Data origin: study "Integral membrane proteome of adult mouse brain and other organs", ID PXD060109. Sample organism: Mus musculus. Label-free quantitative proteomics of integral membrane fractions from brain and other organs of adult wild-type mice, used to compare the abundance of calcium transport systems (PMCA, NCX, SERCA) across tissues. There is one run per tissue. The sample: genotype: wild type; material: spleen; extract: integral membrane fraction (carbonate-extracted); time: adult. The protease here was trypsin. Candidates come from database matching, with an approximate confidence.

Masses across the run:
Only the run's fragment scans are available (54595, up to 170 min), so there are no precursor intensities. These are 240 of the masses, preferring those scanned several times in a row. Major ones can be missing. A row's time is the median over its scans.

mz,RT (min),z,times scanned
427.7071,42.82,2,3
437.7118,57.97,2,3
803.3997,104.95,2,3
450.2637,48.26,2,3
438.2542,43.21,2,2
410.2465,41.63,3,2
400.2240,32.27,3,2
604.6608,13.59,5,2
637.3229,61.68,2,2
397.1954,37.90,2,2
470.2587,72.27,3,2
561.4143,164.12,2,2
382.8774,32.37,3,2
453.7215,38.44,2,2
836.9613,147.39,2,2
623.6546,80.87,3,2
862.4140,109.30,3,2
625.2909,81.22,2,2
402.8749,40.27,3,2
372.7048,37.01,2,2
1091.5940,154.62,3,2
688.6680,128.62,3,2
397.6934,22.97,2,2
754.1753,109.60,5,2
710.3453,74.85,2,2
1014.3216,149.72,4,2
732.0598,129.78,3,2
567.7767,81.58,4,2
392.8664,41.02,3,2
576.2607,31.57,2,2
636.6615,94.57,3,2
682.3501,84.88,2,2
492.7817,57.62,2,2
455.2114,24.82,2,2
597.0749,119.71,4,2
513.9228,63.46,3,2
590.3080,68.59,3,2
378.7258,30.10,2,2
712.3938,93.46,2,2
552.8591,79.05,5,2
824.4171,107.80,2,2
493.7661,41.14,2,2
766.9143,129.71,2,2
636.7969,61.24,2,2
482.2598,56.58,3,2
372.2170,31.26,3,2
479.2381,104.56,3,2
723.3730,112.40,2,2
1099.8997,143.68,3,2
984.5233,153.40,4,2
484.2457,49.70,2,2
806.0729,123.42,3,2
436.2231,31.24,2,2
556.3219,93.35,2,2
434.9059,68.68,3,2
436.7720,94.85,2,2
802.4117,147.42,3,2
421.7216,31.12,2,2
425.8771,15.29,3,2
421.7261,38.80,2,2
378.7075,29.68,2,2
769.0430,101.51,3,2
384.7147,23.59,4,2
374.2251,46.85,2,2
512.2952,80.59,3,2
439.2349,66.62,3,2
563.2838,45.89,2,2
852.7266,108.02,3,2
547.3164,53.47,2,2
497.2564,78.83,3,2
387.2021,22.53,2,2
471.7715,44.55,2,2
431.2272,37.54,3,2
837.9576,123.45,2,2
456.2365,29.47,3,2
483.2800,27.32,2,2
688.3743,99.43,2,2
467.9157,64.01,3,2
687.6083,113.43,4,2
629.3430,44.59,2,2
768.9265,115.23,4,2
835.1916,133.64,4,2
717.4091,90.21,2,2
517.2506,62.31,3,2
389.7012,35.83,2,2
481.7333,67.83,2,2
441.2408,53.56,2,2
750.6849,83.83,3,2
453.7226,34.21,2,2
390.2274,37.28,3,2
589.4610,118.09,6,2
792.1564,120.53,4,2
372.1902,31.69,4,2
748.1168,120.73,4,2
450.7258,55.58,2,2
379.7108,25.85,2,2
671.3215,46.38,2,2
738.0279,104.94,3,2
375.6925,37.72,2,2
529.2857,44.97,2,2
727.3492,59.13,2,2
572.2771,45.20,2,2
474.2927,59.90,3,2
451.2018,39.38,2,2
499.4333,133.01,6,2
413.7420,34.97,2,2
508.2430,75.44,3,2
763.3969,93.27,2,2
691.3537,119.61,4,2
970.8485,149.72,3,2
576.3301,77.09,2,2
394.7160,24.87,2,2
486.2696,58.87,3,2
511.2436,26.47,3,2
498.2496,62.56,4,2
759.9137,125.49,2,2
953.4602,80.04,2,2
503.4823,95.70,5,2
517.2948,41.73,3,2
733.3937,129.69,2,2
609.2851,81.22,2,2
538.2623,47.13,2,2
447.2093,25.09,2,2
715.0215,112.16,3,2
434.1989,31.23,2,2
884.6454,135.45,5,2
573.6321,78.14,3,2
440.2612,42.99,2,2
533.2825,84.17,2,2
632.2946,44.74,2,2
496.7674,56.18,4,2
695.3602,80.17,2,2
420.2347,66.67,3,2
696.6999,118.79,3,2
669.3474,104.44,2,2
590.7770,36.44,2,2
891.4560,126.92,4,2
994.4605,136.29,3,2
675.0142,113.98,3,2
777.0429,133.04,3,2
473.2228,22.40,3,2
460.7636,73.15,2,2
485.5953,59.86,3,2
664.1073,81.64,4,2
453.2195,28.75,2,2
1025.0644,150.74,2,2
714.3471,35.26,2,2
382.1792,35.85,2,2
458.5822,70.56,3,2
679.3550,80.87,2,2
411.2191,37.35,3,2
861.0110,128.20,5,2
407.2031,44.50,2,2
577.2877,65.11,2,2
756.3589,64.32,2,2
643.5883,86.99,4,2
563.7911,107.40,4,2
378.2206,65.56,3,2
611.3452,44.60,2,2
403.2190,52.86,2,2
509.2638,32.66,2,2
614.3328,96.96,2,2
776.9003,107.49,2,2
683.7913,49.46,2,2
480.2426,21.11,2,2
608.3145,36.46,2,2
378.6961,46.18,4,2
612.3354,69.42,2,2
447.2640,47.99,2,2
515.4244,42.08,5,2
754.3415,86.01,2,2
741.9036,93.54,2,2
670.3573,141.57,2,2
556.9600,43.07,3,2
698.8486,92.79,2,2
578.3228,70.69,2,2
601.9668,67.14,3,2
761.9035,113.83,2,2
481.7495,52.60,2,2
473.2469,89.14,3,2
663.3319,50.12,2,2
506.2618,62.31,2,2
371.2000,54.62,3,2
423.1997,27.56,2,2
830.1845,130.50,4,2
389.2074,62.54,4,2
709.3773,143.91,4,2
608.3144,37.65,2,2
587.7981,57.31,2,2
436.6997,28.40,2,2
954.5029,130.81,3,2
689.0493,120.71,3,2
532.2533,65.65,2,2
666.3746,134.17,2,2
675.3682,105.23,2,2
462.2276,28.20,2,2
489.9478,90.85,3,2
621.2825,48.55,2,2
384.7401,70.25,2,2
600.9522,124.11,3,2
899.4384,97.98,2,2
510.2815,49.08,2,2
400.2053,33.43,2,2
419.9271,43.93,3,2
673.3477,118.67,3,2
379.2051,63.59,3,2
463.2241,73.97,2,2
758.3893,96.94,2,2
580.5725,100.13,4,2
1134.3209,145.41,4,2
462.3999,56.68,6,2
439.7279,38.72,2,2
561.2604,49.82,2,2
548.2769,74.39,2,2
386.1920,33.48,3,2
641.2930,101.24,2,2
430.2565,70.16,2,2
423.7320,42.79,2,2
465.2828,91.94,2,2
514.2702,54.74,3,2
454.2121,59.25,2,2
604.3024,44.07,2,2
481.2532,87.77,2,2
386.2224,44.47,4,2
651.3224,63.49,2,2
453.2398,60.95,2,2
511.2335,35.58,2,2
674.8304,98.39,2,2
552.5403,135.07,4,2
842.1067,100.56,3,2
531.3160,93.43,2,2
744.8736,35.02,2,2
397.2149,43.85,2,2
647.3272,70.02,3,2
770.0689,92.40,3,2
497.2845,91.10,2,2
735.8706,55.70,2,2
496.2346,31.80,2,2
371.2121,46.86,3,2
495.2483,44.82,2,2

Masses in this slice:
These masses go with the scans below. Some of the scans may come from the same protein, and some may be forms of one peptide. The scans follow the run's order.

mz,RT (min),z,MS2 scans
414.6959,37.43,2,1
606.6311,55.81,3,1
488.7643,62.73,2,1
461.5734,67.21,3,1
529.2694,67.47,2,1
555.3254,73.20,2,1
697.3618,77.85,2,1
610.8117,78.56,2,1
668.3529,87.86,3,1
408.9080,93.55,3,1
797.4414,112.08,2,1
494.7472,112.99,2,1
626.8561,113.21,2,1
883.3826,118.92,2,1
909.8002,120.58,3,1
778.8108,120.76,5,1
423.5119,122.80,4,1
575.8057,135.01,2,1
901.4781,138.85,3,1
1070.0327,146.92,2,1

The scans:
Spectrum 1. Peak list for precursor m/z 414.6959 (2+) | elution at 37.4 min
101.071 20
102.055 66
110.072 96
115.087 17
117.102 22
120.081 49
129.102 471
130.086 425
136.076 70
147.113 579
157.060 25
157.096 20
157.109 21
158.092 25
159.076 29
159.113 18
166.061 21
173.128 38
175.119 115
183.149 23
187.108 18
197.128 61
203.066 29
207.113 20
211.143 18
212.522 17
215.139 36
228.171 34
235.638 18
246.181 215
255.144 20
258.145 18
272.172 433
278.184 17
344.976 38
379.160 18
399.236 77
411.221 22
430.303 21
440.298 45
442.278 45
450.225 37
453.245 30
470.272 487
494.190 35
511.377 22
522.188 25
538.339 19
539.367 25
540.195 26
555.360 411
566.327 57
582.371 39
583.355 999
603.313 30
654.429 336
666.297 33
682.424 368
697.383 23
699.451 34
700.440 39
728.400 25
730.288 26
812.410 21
Suggested sequence: TAQEHDK
Estimated probability: 60%
From: Vacuolar protein sorting-associated protein VTA1 homolog (Vta1, Q9CR26), if the peptide is right
Interpreted peaks: 147.11 y1 +K, 129.10 y1-H2O, 130.09 y1-NH3, 101.07 imm. Q, 102.06 imm. E, 110.07 imm. H

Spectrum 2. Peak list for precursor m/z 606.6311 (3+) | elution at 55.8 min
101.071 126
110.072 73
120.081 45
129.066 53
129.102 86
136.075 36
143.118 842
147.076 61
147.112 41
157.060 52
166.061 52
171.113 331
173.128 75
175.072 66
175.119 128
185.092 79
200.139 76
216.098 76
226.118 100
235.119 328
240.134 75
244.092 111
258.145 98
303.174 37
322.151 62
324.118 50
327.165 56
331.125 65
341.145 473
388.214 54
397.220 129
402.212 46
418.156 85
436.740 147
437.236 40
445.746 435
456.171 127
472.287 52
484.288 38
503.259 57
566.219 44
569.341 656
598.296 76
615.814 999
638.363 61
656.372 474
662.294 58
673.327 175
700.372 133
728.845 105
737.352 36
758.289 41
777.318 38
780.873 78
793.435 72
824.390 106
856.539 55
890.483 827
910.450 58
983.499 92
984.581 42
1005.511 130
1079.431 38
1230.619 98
Suggested sequence: GLSSQDPQDPHSPPSLR
Estimated probability: 99%
From: Kell blood group glycoprotein homolog (Kel, Q9EQF2)
Interpreted peaks: 175.12 y1 +R, 472.29 y4 +PSL, 569.34 y5 +P, 656.37 y6 +S, 793.44 y7 +H, 397.22 y7++, 890.48 y8 +P, 445.75 y8++, 1005.51 y9 +D, 503.26 y9++, 1230.62 y11 +PQ, 615.81 y11++, 673.33 y12++ +D, 737.35 y13++ +Q, 780.87 y14++ +S, 824.39 y15++ +S, 171.11 b2 +GL, 258.15 b3 +S, 638.36 y6-H2O, 388.21 y7-H2O++, 436.74 y8-H2O++, 437.24 y8-NH3++, 728.85 y13-NH3++, 240.13 b3-H2O, 327.17 b4-H2O, 143.12 a2, 147.08 int SS-CO, 157.06 int SS-H2O, 175.07 int SS, 185.09 int SP, 216.10 int SQ, 226.12 int PQ, 235.12 int PH, 244.09 int QD, 322.15 int PHS, 331.13 int SQD, 341.15 int QDP, 418.16 int SSQD, 456.17 int DPQD, 101.07 imm. Q, 110.07 imm. H

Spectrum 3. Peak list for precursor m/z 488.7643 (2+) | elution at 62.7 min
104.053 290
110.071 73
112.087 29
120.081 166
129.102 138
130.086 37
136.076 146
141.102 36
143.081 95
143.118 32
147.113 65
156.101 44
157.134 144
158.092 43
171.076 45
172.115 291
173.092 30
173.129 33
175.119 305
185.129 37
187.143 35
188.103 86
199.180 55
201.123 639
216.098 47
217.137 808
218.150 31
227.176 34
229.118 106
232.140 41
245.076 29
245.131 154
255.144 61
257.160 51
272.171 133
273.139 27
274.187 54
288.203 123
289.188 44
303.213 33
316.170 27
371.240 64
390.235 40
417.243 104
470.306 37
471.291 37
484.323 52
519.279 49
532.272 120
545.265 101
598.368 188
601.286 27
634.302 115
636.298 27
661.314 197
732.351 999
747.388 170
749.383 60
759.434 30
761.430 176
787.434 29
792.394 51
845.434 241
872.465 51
Suggested sequence: NTYNLVPR
Estimated probability: 99%
From: Dihydroxyacetone phosphate acyltransferase (Gnpat, P98192)
Interpreted peaks: 175.12 y1 +R, 272.17 y2 +P, 371.24 y3 +V, 484.32 y4 +L, 598.37 y5 +N, 761.43 y6 +Y, 216.10 b2 +NT, 158.09 y1-NH3, 255.14 y2-NH3, 188.10 a2, 112.09 imm. R-NH3, 136.08 imm. Y
Likely co-fragmented peptide: MLAEDELR [z=2] - 245.13 b2, 288.20 y2, 316.17 b3, 417.24 y3, 532.27 y4, 661.31 y5, 732.35 y6, 845.43 y7

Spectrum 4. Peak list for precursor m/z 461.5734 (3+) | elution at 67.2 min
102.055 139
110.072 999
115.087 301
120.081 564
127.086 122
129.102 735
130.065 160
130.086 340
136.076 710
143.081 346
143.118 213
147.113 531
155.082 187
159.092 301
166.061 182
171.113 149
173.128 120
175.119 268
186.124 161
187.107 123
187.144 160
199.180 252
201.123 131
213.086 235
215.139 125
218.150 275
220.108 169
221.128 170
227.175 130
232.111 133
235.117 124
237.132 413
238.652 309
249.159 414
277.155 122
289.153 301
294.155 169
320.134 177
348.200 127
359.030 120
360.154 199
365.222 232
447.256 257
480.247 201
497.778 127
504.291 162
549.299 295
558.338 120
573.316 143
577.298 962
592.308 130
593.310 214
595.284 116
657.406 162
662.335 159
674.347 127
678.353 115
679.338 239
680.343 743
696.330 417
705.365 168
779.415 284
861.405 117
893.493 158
Suggested sequence: VHGPLSNTPDFAK
Estimated probability: 99%
From: Kell blood group glycoprotein homolog (Kel, Q9EQF2)
Interpreted peaks: 147.11 y1 +K, 218.15 y2 +A, 365.22 y3 +F, 480.25 y4 +D, 577.30 y5 +P, 289.15 y5++, 678.35 y6 +T, 237.13 b2 +VH, 294.16 b3 +G, 504.29 b5 +PL, 705.37 b7 +SN, 129.10 y1-H2O, 130.09 y1-NH3, 201.12 y2-NH3, 232.11 y4-NH3++, 861.41 y8-H2O, 573.32 b6-H2O, 360.15 int PDF, 110.07 imm. H, 120.08 imm. F

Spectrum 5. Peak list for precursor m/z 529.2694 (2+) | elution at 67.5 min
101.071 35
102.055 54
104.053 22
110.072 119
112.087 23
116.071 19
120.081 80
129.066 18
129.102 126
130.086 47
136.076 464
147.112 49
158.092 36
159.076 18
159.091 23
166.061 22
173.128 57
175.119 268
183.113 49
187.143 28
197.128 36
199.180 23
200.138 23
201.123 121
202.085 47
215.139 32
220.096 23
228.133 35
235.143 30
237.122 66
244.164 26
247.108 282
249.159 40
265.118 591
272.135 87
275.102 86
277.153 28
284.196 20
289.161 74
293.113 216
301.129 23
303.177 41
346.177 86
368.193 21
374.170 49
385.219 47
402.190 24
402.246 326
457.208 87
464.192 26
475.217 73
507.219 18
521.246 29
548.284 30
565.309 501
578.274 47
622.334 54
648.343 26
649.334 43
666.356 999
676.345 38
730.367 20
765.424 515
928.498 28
Suggested sequence: EYVTYLNR
Estimated probability: 99%
From: Kell blood group glycoprotein homolog (Kel, Q9EQF2)
Interpreted peaks: 175.12 y1 +R, 289.16 y2 +N, 402.25 y3 +L, 565.31 y4 +Y, 666.36 y5 +T, 765.42 y6 +V, 293.11 b2 +EY, 158.09 y1-NH3, 272.14 y2-NH3, 385.22 y3-NH3, 548.28 y4-NH3, 648.34 y5-H2O, 649.33 y5-NH3, 275.10 b2-H2O, 374.17 b3-H2O, 475.22 b4-H2O, 102.06 a1, 265.12 a2, 173.13 int VT-CO, 183.11 int VT-H2O, 200.14 int LN-CO, 201.12 int VT, 228.13 int LN, 112.09 imm. R-NH3, 136.08 imm. Y
Likely co-fragmented peptide: IYYHVVETGSMGAR [z=3] - 277.15 b2, 303.18 y3, 521.25 y5, 578.27 y6, 676.35 b5

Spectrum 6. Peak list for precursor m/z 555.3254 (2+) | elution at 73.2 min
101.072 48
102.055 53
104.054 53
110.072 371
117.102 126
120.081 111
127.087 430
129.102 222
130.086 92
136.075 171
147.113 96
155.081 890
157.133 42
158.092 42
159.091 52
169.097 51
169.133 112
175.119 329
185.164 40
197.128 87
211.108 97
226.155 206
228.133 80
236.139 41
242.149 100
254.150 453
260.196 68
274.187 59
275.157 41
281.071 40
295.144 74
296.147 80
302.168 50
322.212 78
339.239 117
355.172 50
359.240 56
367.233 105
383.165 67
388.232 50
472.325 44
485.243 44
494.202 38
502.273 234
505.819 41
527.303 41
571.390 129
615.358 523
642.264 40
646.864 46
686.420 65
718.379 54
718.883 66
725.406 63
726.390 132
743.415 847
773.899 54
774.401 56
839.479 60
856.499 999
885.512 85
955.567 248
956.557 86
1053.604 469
Suggested sequence: GPVLQLNNVR
Estimated probability: 99%
From: Cell surface glycoprotein MUC18 (Mcam, Q8R2Y2)
Interpreted peaks: 175.12 y1 +R, 274.19 y2 +V, 388.23 y3 +N, 502.27 y4 +N, 615.36 y5 +L, 743.42 y6 +Q, 856.50 y7 +L, 955.57 y8 +V, 155.08 b2 +GP, 254.15 b3 +V, 367.23 b4 +L, 158.09 y1-NH3, 485.24 y4-NH3, 726.39 y6-NH3, 839.48 y7-NH3, 236.14 b3-H2O, 127.09 a2, 226.16 a3, 339.24 a4, 169.13 int PV-CO, 197.13 int PV, 228.13 int LN, 242.15 int LQ, 101.07 imm. Q

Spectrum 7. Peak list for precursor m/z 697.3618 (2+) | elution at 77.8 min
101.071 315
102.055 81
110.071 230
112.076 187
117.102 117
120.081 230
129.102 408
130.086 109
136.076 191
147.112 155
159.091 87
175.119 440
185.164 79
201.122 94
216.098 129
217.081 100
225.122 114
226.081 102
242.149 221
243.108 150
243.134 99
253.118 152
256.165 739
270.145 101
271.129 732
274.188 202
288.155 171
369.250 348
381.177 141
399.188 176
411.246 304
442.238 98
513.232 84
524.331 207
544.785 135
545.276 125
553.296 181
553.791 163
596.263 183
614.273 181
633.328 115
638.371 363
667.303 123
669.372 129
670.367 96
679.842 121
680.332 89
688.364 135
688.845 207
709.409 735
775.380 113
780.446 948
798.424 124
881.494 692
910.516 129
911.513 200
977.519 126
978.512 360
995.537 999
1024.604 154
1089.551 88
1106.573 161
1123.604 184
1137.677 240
Suggested sequence: [Formyl]-ELQNTAANLHVR
Estimated probability: 75%
From: Secretory carrier-associated membrane protein 2 (Scamp2, Q9ERN0), if the peptide is right
Interpreted peaks: 175.12 y1 +R, 274.19 y2 +V, 411.25 y3 +H, 524.33 y4 +L, 638.37 y5 +N, 709.41 y6 +A, 780.45 y7 +A, 881.49 y8 +T, 995.54 y9 +N, 1123.60 y10 +Q, 271.13 b2 +[Formyl]-EL, 399.19 b3 +Q, 513.23 b4 +N, 614.27 b5 +T, 977.52 y9-H2O, 978.51 y9-NH3, 1106.57 y10-NH3, 553.30 y10-H2O++, 553.79 y10-NH3++, 253.12 b2-H2O, 381.18 b3-H2O, 596.26 b5-H2O, 667.30 b6-H2O, 243.13 a2, 688.36 prec-H2O++, 688.85 prec-NH3++, 216.10 int NT, 242.15 int LQ, 243.11 int QN, 101.07 imm. Q, 102.06 imm. E, 110.07 imm. H

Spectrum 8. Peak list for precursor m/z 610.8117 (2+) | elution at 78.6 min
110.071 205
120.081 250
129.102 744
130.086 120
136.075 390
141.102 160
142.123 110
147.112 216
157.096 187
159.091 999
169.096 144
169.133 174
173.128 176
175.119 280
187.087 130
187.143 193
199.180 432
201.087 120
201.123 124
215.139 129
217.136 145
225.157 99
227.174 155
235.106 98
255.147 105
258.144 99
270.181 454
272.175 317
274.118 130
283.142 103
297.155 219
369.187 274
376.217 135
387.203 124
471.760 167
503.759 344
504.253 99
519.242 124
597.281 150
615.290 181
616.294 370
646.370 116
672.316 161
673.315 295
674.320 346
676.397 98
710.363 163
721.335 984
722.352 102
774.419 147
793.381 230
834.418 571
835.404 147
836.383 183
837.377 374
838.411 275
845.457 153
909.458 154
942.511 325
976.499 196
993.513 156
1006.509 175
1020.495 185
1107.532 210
Suggested sequence: LSWISEETQK
Estimated probability: 99%
From: Kell blood group glycoprotein homolog (Kel, Q9EQF2)
Interpreted peaks: 147.11 y1 +K, 376.22 y3 +TQ, 721.34 y6 +SEE, 834.42 y7 +I, 1020.50 y8 +W, 1107.53 y9 +S, 201.12 b2 +LS, 387.20 b3 +W, 129.10 y1-H2O, 130.09 y1-NH3, 258.14 y2-NH3, 616.29 y5-H2O, 369.19 b3-H2O, 173.13 a2, 159.09 imm. W
Likely co-fragmented peptide: LTPAQLQFM[Oxidation]R [z=2] - 175.12 y1, 215.14 b2, 597.28 y4, 710.36 y5, 909.46 y7, 1006.51 y8

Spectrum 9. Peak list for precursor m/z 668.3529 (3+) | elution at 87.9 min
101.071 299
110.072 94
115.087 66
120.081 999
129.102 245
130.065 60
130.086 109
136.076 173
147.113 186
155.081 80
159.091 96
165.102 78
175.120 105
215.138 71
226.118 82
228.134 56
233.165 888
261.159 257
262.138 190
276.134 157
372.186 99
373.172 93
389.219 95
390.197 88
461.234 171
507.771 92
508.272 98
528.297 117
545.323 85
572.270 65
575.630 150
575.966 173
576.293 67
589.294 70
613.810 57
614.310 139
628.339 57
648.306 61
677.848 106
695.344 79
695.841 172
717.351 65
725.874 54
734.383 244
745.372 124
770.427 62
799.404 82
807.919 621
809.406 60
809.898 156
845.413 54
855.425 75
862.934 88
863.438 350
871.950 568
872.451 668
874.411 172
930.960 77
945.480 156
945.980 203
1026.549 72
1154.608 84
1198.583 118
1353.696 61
Suggested sequence: LFQFLRPQQQQQAQDK
Estimated probability: 99%
From: Kell blood group glycoprotein homolog (Kel, Q9EQF2)
Interpreted peaks: 147.11 y1 +K, 262.14 y2 +D, 390.20 y3 +Q, 461.23 y4 +A, 589.29 y5 +Q, 717.35 y6 +Q, 845.41 y7 +Q, 1198.58 y10 +PQQ, 677.85 y11++ +R, 734.38 y12++ +L, 807.92 y13++ +F, 871.95 y14++ +Q, 945.48 y15++ +F, 261.16 b2 +LF, 389.22 b3 +Q, 129.10 y1-H2O, 130.09 y1-NH3, 372.19 y3-H2O, 373.17 y3-NH3, 572.27 y5-NH3, 725.87 y12-NH3++, 799.40 y13-NH3++, 863.44 y14-NH3++, 233.17 a2, 226.12 int PQ, 276.13 int FQ, 101.07 imm. Q, 120.08 imm. F, 872.45 y14++ isotope, 945.98 y15++ isotope

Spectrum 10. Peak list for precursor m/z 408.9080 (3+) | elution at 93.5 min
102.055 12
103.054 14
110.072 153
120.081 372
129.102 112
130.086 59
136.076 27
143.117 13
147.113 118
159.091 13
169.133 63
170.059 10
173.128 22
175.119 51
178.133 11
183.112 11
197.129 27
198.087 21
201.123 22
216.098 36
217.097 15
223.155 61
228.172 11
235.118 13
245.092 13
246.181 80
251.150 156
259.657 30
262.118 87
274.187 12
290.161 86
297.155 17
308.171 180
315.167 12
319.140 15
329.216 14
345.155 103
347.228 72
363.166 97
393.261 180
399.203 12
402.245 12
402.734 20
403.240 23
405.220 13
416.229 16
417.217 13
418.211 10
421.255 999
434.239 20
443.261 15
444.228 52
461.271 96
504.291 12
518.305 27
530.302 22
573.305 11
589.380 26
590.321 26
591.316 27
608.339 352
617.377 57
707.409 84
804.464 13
Suggested sequence: HLGLPVFNTVK
Estimated probability: 99%
From: Succinate--CoA ligase [ADP/GDP-forming] subunit alpha, mitochondrial (Suclg1, Q9WUM5)
Interpreted peaks: 147.11 y1 +K, 246.18 y2 +V, 347.23 y3 +T, 461.27 y4 +N, 608.34 y5 +F, 707.41 y6 +V, 804.46 y7 +P, 402.73 y7++, 251.15 b2 +HL, 308.17 b3 +G, 421.26 b4 +L, 518.31 b5 +P, 259.66 b5++, 617.38 b6 +V, 129.10 y1-H2O, 130.09 y1-NH3, 228.17 y2-H2O, 329.22 y3-H2O, 443.26 y4-H2O, 591.32 y5-NH3, 290.16 b3-H2O, 223.16 a2, 393.26 a4, 589.38 a6, 169.13 int PV-CO, 173.13 int TV-CO, 183.11 int TV-H2O, 197.13 int PV, 198.09 int NT-H2O, 201.12 int TV, 216.10 int NT, 262.12 int FN, 297.16 int NTV-H2O, 315.17 int NTV, 345.16 int FNT-H2O, 363.17 int FNT, 110.07 imm. H, 120.08 imm. F

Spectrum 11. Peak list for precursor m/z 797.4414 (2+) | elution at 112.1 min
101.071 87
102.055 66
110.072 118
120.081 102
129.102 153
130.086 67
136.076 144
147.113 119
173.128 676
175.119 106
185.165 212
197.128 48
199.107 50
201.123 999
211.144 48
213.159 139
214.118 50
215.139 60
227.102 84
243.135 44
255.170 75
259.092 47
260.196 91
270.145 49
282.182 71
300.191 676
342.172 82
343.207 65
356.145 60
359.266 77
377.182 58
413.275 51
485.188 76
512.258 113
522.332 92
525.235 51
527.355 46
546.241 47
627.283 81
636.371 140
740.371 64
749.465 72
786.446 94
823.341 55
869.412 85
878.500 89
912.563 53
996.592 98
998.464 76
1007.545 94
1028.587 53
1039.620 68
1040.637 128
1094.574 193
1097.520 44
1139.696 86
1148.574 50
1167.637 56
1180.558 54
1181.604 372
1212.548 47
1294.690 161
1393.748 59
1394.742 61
Suggested sequence: SIVLSSEEINYVIK
Estimated probability: 99%
From: Dihydroxyacetone phosphate acyltransferase (Gnpat, P98192)
Interpreted peaks: 147.11 y1 +K, 260.20 y2 +I, 359.27 y3 +V, 522.33 y4 +Y, 636.37 y5 +N, 749.47 y6 +I, 878.50 y7 +E, 1007.55 y8 +E, 1094.57 y9 +S, 1181.60 y10 +S, 1294.69 y11 +L, 1393.75 y12 +V, 201.12 b2 +SI, 300.19 b3 +V, 413.28 b4 +L, 129.10 y1-H2O, 130.09 y1-NH3, 282.18 b3-H2O, 173.13 a2, 185.17 int IV-CO, 213.16 int IV, 215.14 int EI-CO, 243.14 int EI, 259.09 int EE, 377.18 int NYV, 102.06 imm. E, 136.08 imm. Y, 1394.74 y12 isotope
Likely co-fragmented peptide: EAGHGTQKEEIPEEELAEDVEEIDHAER [z=4] - 175.12 y1, 512.26 y4, 627.28 y5, 740.37 y6, 869.41 y7, 1097.52 y9, 1180.56 b11, 1212.55 y10

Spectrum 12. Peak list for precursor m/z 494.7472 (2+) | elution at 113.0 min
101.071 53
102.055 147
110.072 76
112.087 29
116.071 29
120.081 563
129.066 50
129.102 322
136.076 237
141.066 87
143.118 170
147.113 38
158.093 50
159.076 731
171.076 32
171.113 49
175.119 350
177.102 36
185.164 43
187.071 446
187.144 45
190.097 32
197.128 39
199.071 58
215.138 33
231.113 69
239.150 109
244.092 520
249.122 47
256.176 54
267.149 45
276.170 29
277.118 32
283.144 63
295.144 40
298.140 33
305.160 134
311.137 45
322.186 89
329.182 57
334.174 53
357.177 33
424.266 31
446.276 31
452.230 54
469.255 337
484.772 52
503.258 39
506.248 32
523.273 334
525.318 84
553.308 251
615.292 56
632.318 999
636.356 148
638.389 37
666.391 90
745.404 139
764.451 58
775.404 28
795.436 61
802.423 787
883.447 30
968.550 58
Suggested sequence: DAGLYFFR
Estimated probability: 99%
From: Sialic acid-binding Ig-like lectin 12 (Siglec12, Q91Y57)
Interpreted peaks: 175.12 y1 +R, 322.19 y2 +F, 469.26 y3 +F, 632.32 y4 +Y, 745.40 y5 +L, 802.42 y6 +G, 187.07 b2 +DA, 244.09 b3 +G, 357.18 b4 +L, 158.09 y1-NH3, 305.16 y2-NH3, 452.23 y3-NH3, 615.29 y4-NH3, 159.08 a2, 329.18 a4, 101.07 int AG-CO, 129.07 int AG, 143.12 int GL-CO, 171.11 int GL, 267.15 int FF-CO, 283.14 int YF-CO, 295.14 int FF, 311.14 int YF, 334.17 int GLY, 112.09 imm. R-NH3, 120.08 imm. F, 136.08 imm. Y

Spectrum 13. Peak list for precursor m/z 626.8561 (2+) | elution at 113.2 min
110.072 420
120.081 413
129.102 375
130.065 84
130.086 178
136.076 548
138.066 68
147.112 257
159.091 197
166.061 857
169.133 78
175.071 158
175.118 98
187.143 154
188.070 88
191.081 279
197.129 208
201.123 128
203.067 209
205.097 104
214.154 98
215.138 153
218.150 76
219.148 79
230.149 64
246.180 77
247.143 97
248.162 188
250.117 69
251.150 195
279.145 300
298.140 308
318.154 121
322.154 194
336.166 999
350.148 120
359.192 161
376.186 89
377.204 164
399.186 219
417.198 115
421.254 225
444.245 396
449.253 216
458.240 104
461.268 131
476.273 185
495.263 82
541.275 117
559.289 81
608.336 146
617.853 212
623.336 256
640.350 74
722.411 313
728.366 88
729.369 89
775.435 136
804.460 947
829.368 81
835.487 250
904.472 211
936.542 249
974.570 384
Against scan 10, the neutral mass is about 28.00 Da heavier. Recurring here: that scan's y1, y2, y4, y5 and y7. Moved by the same mass: scan 10's b2 to 279.15, b3 to 336.17, b4 to 449.25.
Suggested sequence: [Formyl]-HLGLPVFNTVK
Estimated probability: 90%
From: Succinate--CoA ligase [ADP/GDP-forming] subunit alpha, mitochondrial (Suclg1, Q9WUM5)
Interpreted peaks: 147.11 y1 +K, 246.18 y2 +V, 461.27 y4 +NT, 608.34 y5 +F, 804.46 y7 +PV, 974.57 y9 +GL, 166.06 b1 +[Formyl]-H, 279.15 b2 +L, 336.17 b3 +G, 449.25 b4 +L, 129.10 y1-H2O, 130.09 y1-NH3, 444.25 y4-NH3, 318.15 b3-H2O, 495.26 b9-H2O++, 138.07 a1, 251.15 a2, 421.25 a4, 617.85 prec-H2O++, 169.13 int PV-CO, 197.13 int PV, 201.12 int TV, 219.15 int VF-CO, 247.14 int VF, 458.24 int PVFN, 559.29 int PVFNT, 110.07 imm. H, 120.08 imm. F

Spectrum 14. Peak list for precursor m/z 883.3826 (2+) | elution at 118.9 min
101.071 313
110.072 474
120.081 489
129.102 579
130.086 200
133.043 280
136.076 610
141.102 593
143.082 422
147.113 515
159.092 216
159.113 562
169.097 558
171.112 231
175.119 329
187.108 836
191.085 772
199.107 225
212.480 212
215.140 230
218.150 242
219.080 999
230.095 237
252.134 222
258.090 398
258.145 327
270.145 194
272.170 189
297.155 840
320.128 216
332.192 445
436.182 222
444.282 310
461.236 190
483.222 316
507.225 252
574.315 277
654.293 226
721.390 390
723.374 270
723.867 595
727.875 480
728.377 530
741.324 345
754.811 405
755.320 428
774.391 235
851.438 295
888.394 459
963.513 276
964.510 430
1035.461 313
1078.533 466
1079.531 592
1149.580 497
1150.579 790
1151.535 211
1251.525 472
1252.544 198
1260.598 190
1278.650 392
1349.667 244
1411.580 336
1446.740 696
Suggested sequence: SVAPC[Carbamidomethyl]TDFFSFAC[Carbamidomethyl]EK
Estimated probability: 99%
From: Kell blood group glycoprotein homolog (Kel, Q9EQF2)
Interpreted peaks: 147.11 y1 +K, 436.18 y3 +C[Carbamidomethyl]E, 507.23 y4 +A, 654.29 y5 +F, 741.32 y6 +S, 888.39 y7 +F, 1035.46 y8 +F, 1251.53 y10 +TD, 1411.58 y11 +C[Carbamidomethyl], 754.81 y12++ +P, 187.11 b2 +SV, 258.15 b3 +A, 129.10 y1-H2O, 130.09 y1-NH3, 169.10 b2-H2O, 159.11 a2, 120.08 imm. F, 133.04 imm. C(cam), 755.32 y12++ isotope

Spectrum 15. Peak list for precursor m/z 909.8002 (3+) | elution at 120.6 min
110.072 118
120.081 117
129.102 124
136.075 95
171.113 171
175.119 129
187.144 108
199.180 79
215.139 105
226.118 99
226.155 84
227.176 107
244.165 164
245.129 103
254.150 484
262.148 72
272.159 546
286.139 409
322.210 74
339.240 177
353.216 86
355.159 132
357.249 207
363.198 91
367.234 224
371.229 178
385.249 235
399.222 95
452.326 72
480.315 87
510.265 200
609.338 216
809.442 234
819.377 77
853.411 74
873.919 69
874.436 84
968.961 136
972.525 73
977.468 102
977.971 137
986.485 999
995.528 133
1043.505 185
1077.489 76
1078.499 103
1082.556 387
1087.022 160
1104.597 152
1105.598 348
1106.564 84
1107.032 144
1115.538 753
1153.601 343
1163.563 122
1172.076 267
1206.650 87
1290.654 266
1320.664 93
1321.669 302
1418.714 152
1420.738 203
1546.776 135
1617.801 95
Suggested sequence: LGTLLGSNPQEAQQHASWSIVFTSR
Estimated probability: 99%
From: Kell blood group glycoprotein homolog (Kel, Q9EQF2)
Interpreted peaks: 175.12 y1 +R, 262.15 y2 +S, 363.20 y3 +T, 510.27 y4 +F, 609.34 y5 +V, 809.44 y7 +SI, 995.53 y8 +W, 1082.56 y9 +S, 1153.60 y10 +A, 1290.65 y11 +H, 1418.71 y12 +Q, 1546.78 y13 +Q, 1617.80 y14 +A, 873.92 y15++ +E, 986.49 y17++ +PQ, 1043.51 y18++ +N, 1087.02 y19++ +S, 1115.54 y20++ +G, 1172.08 y21++ +L, 171.11 b2 +LG, 272.16 b3 +T, 385.25 b4 +L, 977.47 y17-H2O++, 977.97 y17-NH3++, 1078.50 y19-NH3++, 1107.03 y20-NH3++, 1163.56 y21-NH3++, 254.15 b3-H2O, 367.23 b4-H2O, 480.32 b5-H2O, 244.17 a3, 357.25 a4, 187.14 int TL-CO, 199.18 int LL-CO, 215.14 int TL, 226.12 int PQ, 227.18 int LL, 355.16 int PQE, 371.23 int LLGS, 110.07 imm. H, 120.08 imm. F

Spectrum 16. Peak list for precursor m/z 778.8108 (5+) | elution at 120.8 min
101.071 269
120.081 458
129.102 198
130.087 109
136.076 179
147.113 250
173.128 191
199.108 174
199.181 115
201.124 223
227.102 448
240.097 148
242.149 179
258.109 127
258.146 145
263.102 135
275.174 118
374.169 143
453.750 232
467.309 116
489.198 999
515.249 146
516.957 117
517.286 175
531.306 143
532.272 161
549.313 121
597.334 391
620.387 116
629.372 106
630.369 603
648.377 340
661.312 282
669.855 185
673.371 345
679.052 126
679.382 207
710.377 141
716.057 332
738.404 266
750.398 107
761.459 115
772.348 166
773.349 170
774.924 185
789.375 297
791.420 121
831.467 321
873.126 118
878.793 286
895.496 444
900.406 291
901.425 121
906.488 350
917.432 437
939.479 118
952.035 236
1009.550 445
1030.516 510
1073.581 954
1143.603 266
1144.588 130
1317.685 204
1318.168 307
Suggested sequence: AYLRPHPAPPHTPIIQIDQPEFDILLQQEQEQK
Estimated probability: 99%
From: Kell blood group glycoprotein homolog (Kel, Q9EQF2)
Interpreted peaks: 147.11 y1 +K, 275.17 y2 +Q, 532.27 y4 +QE, 661.31 y5 +E, 789.38 y6 +Q, 917.43 y7 +Q, 1030.52 y8 +L, 1143.60 y9 +L, 738.40 b6, 906.49 b8 +PA, 453.75 b8++, 669.86 b12++, 774.92 b14++ +PI, 516.96 b14+++, 831.47 b15++ +I, 895.50 b16++ +Q, 597.33 b16+++, 952.04 b17++ +I, 1009.55 b18++ +D, 673.37 b18+++, 1073.58 b19++ +Q, 716.06 b19+++, 791.42 b21+++ +PE, 1317.69 b23++ +FD, 878.79 b23+++, 129.10 y1-H2O, 130.09 y1-NH3, 258.15 y2-NH3, 515.25 y4-NH3, 772.35 y6-NH3, 900.41 y7-NH3, 199.11 int TP, 227.10 int PE, 240.10 int QE-H2O, 242.15 int IQ, 258.11 int QE, 263.10 int FD, 374.17 int PEF, 489.20 int PEFD, 101.07 imm. Q, 120.08 imm. F, 136.08 imm. Y

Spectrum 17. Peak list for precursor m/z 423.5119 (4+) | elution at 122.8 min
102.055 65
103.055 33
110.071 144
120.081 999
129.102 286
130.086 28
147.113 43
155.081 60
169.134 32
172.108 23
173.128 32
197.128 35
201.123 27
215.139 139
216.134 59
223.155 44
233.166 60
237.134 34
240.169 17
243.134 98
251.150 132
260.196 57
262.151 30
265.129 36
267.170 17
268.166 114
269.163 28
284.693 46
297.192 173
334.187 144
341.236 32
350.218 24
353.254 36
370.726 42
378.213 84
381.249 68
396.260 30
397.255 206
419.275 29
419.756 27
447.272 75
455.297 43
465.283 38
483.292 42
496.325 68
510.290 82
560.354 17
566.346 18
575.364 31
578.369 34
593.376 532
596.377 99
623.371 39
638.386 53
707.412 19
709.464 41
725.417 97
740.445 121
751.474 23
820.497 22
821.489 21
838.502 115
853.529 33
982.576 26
Suggested sequence: LSKPGLLELFPVHLK
Estimated probability: 99%
From: Sialic acid-binding Ig-like lectin 12 (Siglec12, Q91Y57)
Interpreted peaks: 147.11 y1 +K, 260.20 y2 +L, 397.26 y3 +H, 496.33 y4 +V, 593.38 y5 +P, 297.19 y5++, 740.45 y6 +F, 370.73 y6++, 853.53 y7 +L, 982.58 y8 +E, 201.12 b2 +LS, 483.29 b5 +KPG, 596.38 b6 +L, 709.46 b7 +L, 838.50 b8 +E, 419.76 b8++, 129.10 y1-H2O, 130.09 y1-NH3, 465.28 b5-H2O, 578.37 b6-H2O, 820.50 b8-H2O, 707.41 b13-H2O++, 173.13 a2, 455.30 a5, 155.08 int PG, 169.13 int PV-CO, 197.13 int PV, 215.14 int LE-CO, 216.13 int SK, 223.16 int HL-CO, 237.13 int VH, 243.13 int LE, 251.15 int HL, 268.17 int PGL, 334.19 int PVH, 350.22 int VHL, 381.25 int PGLL, 396.26 int KPGL, 447.27 int PVHL, 510.29 int PGLLE, 623.37 int PGLLEL, 102.06 imm. E, 110.07 imm. H, 120.08 imm. F

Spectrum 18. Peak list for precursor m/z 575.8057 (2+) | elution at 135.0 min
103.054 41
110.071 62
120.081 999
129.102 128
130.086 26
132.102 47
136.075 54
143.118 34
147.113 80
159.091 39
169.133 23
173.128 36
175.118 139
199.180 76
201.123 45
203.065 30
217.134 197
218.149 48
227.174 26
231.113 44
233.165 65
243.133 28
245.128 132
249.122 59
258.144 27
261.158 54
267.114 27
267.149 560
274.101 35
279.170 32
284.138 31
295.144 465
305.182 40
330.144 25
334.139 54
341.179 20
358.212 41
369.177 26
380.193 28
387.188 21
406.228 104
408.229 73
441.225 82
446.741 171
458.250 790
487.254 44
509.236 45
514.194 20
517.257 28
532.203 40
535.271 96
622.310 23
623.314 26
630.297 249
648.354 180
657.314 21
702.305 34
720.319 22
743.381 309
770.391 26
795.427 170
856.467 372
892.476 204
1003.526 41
Suggested sequence: FFLLGDPWR
Estimated probability: 99%
From: Sialic acid-binding Ig-like lectin 12 (Siglec12, Q91Y57)
Interpreted peaks: 175.12 y1 +R, 458.25 y3 +PW, 630.30 y5 +GD, 743.38 y6 +L, 856.47 y7 +L, 1003.53 y8 +F, 295.14 b2 +FF, 408.23 b3 +L, 441.23 y3-NH3, 267.15 a2, 199.18 int LL-CO, 227.17 int LL, 233.17 int FL-CO, 261.16 int FL, 284.14 int PW, 120.08 imm. F, 159.09 imm. W

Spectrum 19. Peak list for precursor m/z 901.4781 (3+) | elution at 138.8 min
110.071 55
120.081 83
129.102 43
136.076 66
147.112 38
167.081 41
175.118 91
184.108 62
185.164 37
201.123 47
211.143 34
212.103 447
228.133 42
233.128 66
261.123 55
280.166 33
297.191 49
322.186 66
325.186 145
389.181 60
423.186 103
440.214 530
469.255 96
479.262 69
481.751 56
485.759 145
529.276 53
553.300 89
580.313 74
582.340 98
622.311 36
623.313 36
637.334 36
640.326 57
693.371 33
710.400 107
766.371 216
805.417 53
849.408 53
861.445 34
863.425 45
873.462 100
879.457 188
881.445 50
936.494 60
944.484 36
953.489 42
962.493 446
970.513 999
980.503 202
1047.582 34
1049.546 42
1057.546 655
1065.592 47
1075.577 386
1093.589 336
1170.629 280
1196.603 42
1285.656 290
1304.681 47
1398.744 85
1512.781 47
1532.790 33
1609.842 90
Suggested sequence: IVEHTGELTLPNLDLSPYQLFFR
Estimated probability: 99%
From: Kell blood group glycoprotein homolog (Kel, Q9EQF2)
Interpreted peaks: 175.12 y1 +R, 322.19 y2 +F, 469.26 y3 +F, 582.34 y4 +L, 710.40 y5 +Q, 873.46 y6 +Y, 970.51 y7 +P, 485.76 y7++, 1057.55 y8 +S, 529.28 y8++, 1170.63 y9 +L, 1285.66 y10 +D, 1398.74 y11 +L, 1512.78 y12 +N, 1609.84 y13 +P, 805.42 y13++, 479.26 b4, 580.31 b5 +T, 637.33 b6 +G, 766.37 b7 +E, 879.46 b8 +L, 980.50 b9 +T, 1093.59 b10 +L, 1304.68 b12 +PN, 1532.79 b14 +LD, 693.37 y5-NH3, 953.49 y7-NH3, 861.45 b8-H2O, 962.49 b9-H2O, 481.75 b9-H2O++, 1075.58 b10-H2O, 185.16 a2, 1065.59 a10, 184.11 int PN-CO, 201.12 int LS, 211.14 int LP, 212.10 int PN, 228.13 int NL, 233.13 int PY-CO, 261.12 int PY, 325.19 int LPN, 389.18 int PYQ, 440.21 int PNLD, 553.30 int PNLDL, 640.33 int PNLDLS, 110.07 imm. H, 120.08 imm. F, 136.08 imm. Y

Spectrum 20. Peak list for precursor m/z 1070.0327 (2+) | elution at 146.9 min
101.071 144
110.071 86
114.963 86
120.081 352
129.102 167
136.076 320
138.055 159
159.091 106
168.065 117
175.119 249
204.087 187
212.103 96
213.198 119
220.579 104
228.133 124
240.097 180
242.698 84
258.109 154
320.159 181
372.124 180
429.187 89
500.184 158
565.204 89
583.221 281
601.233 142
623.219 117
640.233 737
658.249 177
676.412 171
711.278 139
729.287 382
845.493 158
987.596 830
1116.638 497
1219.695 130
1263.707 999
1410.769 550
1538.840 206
Suggested sequence: C[Pyro-carbamidomethyl]VEQTGAFFEPTLAALFVR
Estimated probability: 70%
From: Kell blood group glycoprotein homolog (Kel, Q9EQF2), if the peptide is right
Interpreted peaks: 175.12 y1 +R, 676.41 y6, 987.60 y9 +PTL, 1116.64 y10 +E, 1263.71 y11 +F, 1410.77 y12 +F, 1538.84 y14 +GA, 372.12 b3 +C[Pyro-carbamidomethyl]VE, 500.18 b4 +Q, 601.23 b5 +T, 658.25 b6 +G, 729.29 b7 +A, 583.22 b5-H2O, 640.23 b6-H2O, 711.28 b7-H2O, 240.10 int EQ-H2O, 258.11 int EQ, 101.07 imm. Q, 120.08 imm. F

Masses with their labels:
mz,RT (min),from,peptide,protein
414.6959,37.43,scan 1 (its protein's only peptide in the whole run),TAQEHDK (uncertain),"Vta1, if the peptide is right (rests on one peptide)"
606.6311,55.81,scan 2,GLSSQDPQDPHSPPSLR,Kel
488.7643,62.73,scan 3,NTYNLVPR,Gnpat
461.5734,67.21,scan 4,VHGPLSNTPDFAK,Kel
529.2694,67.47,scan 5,EYVTYLNR,Kel
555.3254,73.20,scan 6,GPVLQLNNVR,Mcam
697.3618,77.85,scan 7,[Formyl]-ELQNTAANLHVR (uncertain),"Scamp2, if the peptide is right"
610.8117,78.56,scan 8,LSWISEETQK,Kel
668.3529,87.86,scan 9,LFQFLRPQQQQQAQDK,Kel
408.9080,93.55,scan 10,HLGLPVFNTVK,Suclg1
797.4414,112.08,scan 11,SIVLSSEEINYVIK,Gnpat
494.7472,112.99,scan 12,DAGLYFFR,Siglec12
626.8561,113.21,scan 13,[Formyl]-HLGLPVFNTVK,Suclg1
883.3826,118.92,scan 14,SVAPC[Carbamidomethyl]TDFFSFAC[Carbamidomethyl]EK,Kel
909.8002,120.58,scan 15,LGTLLGSNPQEAQQHASWSIVFTSR,Kel
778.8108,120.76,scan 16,AYLRPHPAPPHTPIIQIDQPEFDILLQQEQEQK,Kel
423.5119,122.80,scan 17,LSKPGLLELFPVHLK,Siglec12
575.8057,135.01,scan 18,FFLLGDPWR,Siglec12
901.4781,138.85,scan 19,IVEHTGELTLPNLDLSPYQLFFR,Kel
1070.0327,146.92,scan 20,C[Pyro-carbamidomethyl]VEQTGAFFEPTLAALFVR (uncertain),"Kel, if the peptide is right"

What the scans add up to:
- Scans 2, 4, 5, 8, 9, 14, 15, 16 and 19: 9 peptides of Kell blood group glycoprotein homolog (Kel, Q9EQF2). These scans cover residues 77-91, 190-222, 230-278, 438-447, 634-656 and 665-694 of its 713 residues. Scan 20 may belong here too.
- Scans 3 and 11: 2 peptides of Dihydroxyacetone phosphate acyltransferase (Gnpat, P98192). These scans cover residues 72-85 and 344-351 of its 678 residues.
- Scans 12, 17 and 18: 3 peptides of Sialic acid-binding Ig-like lectin 12 (Siglec12, Q91Y57). These scans cover residues 97-105, 119-126 and 302-316 of its 467 residues.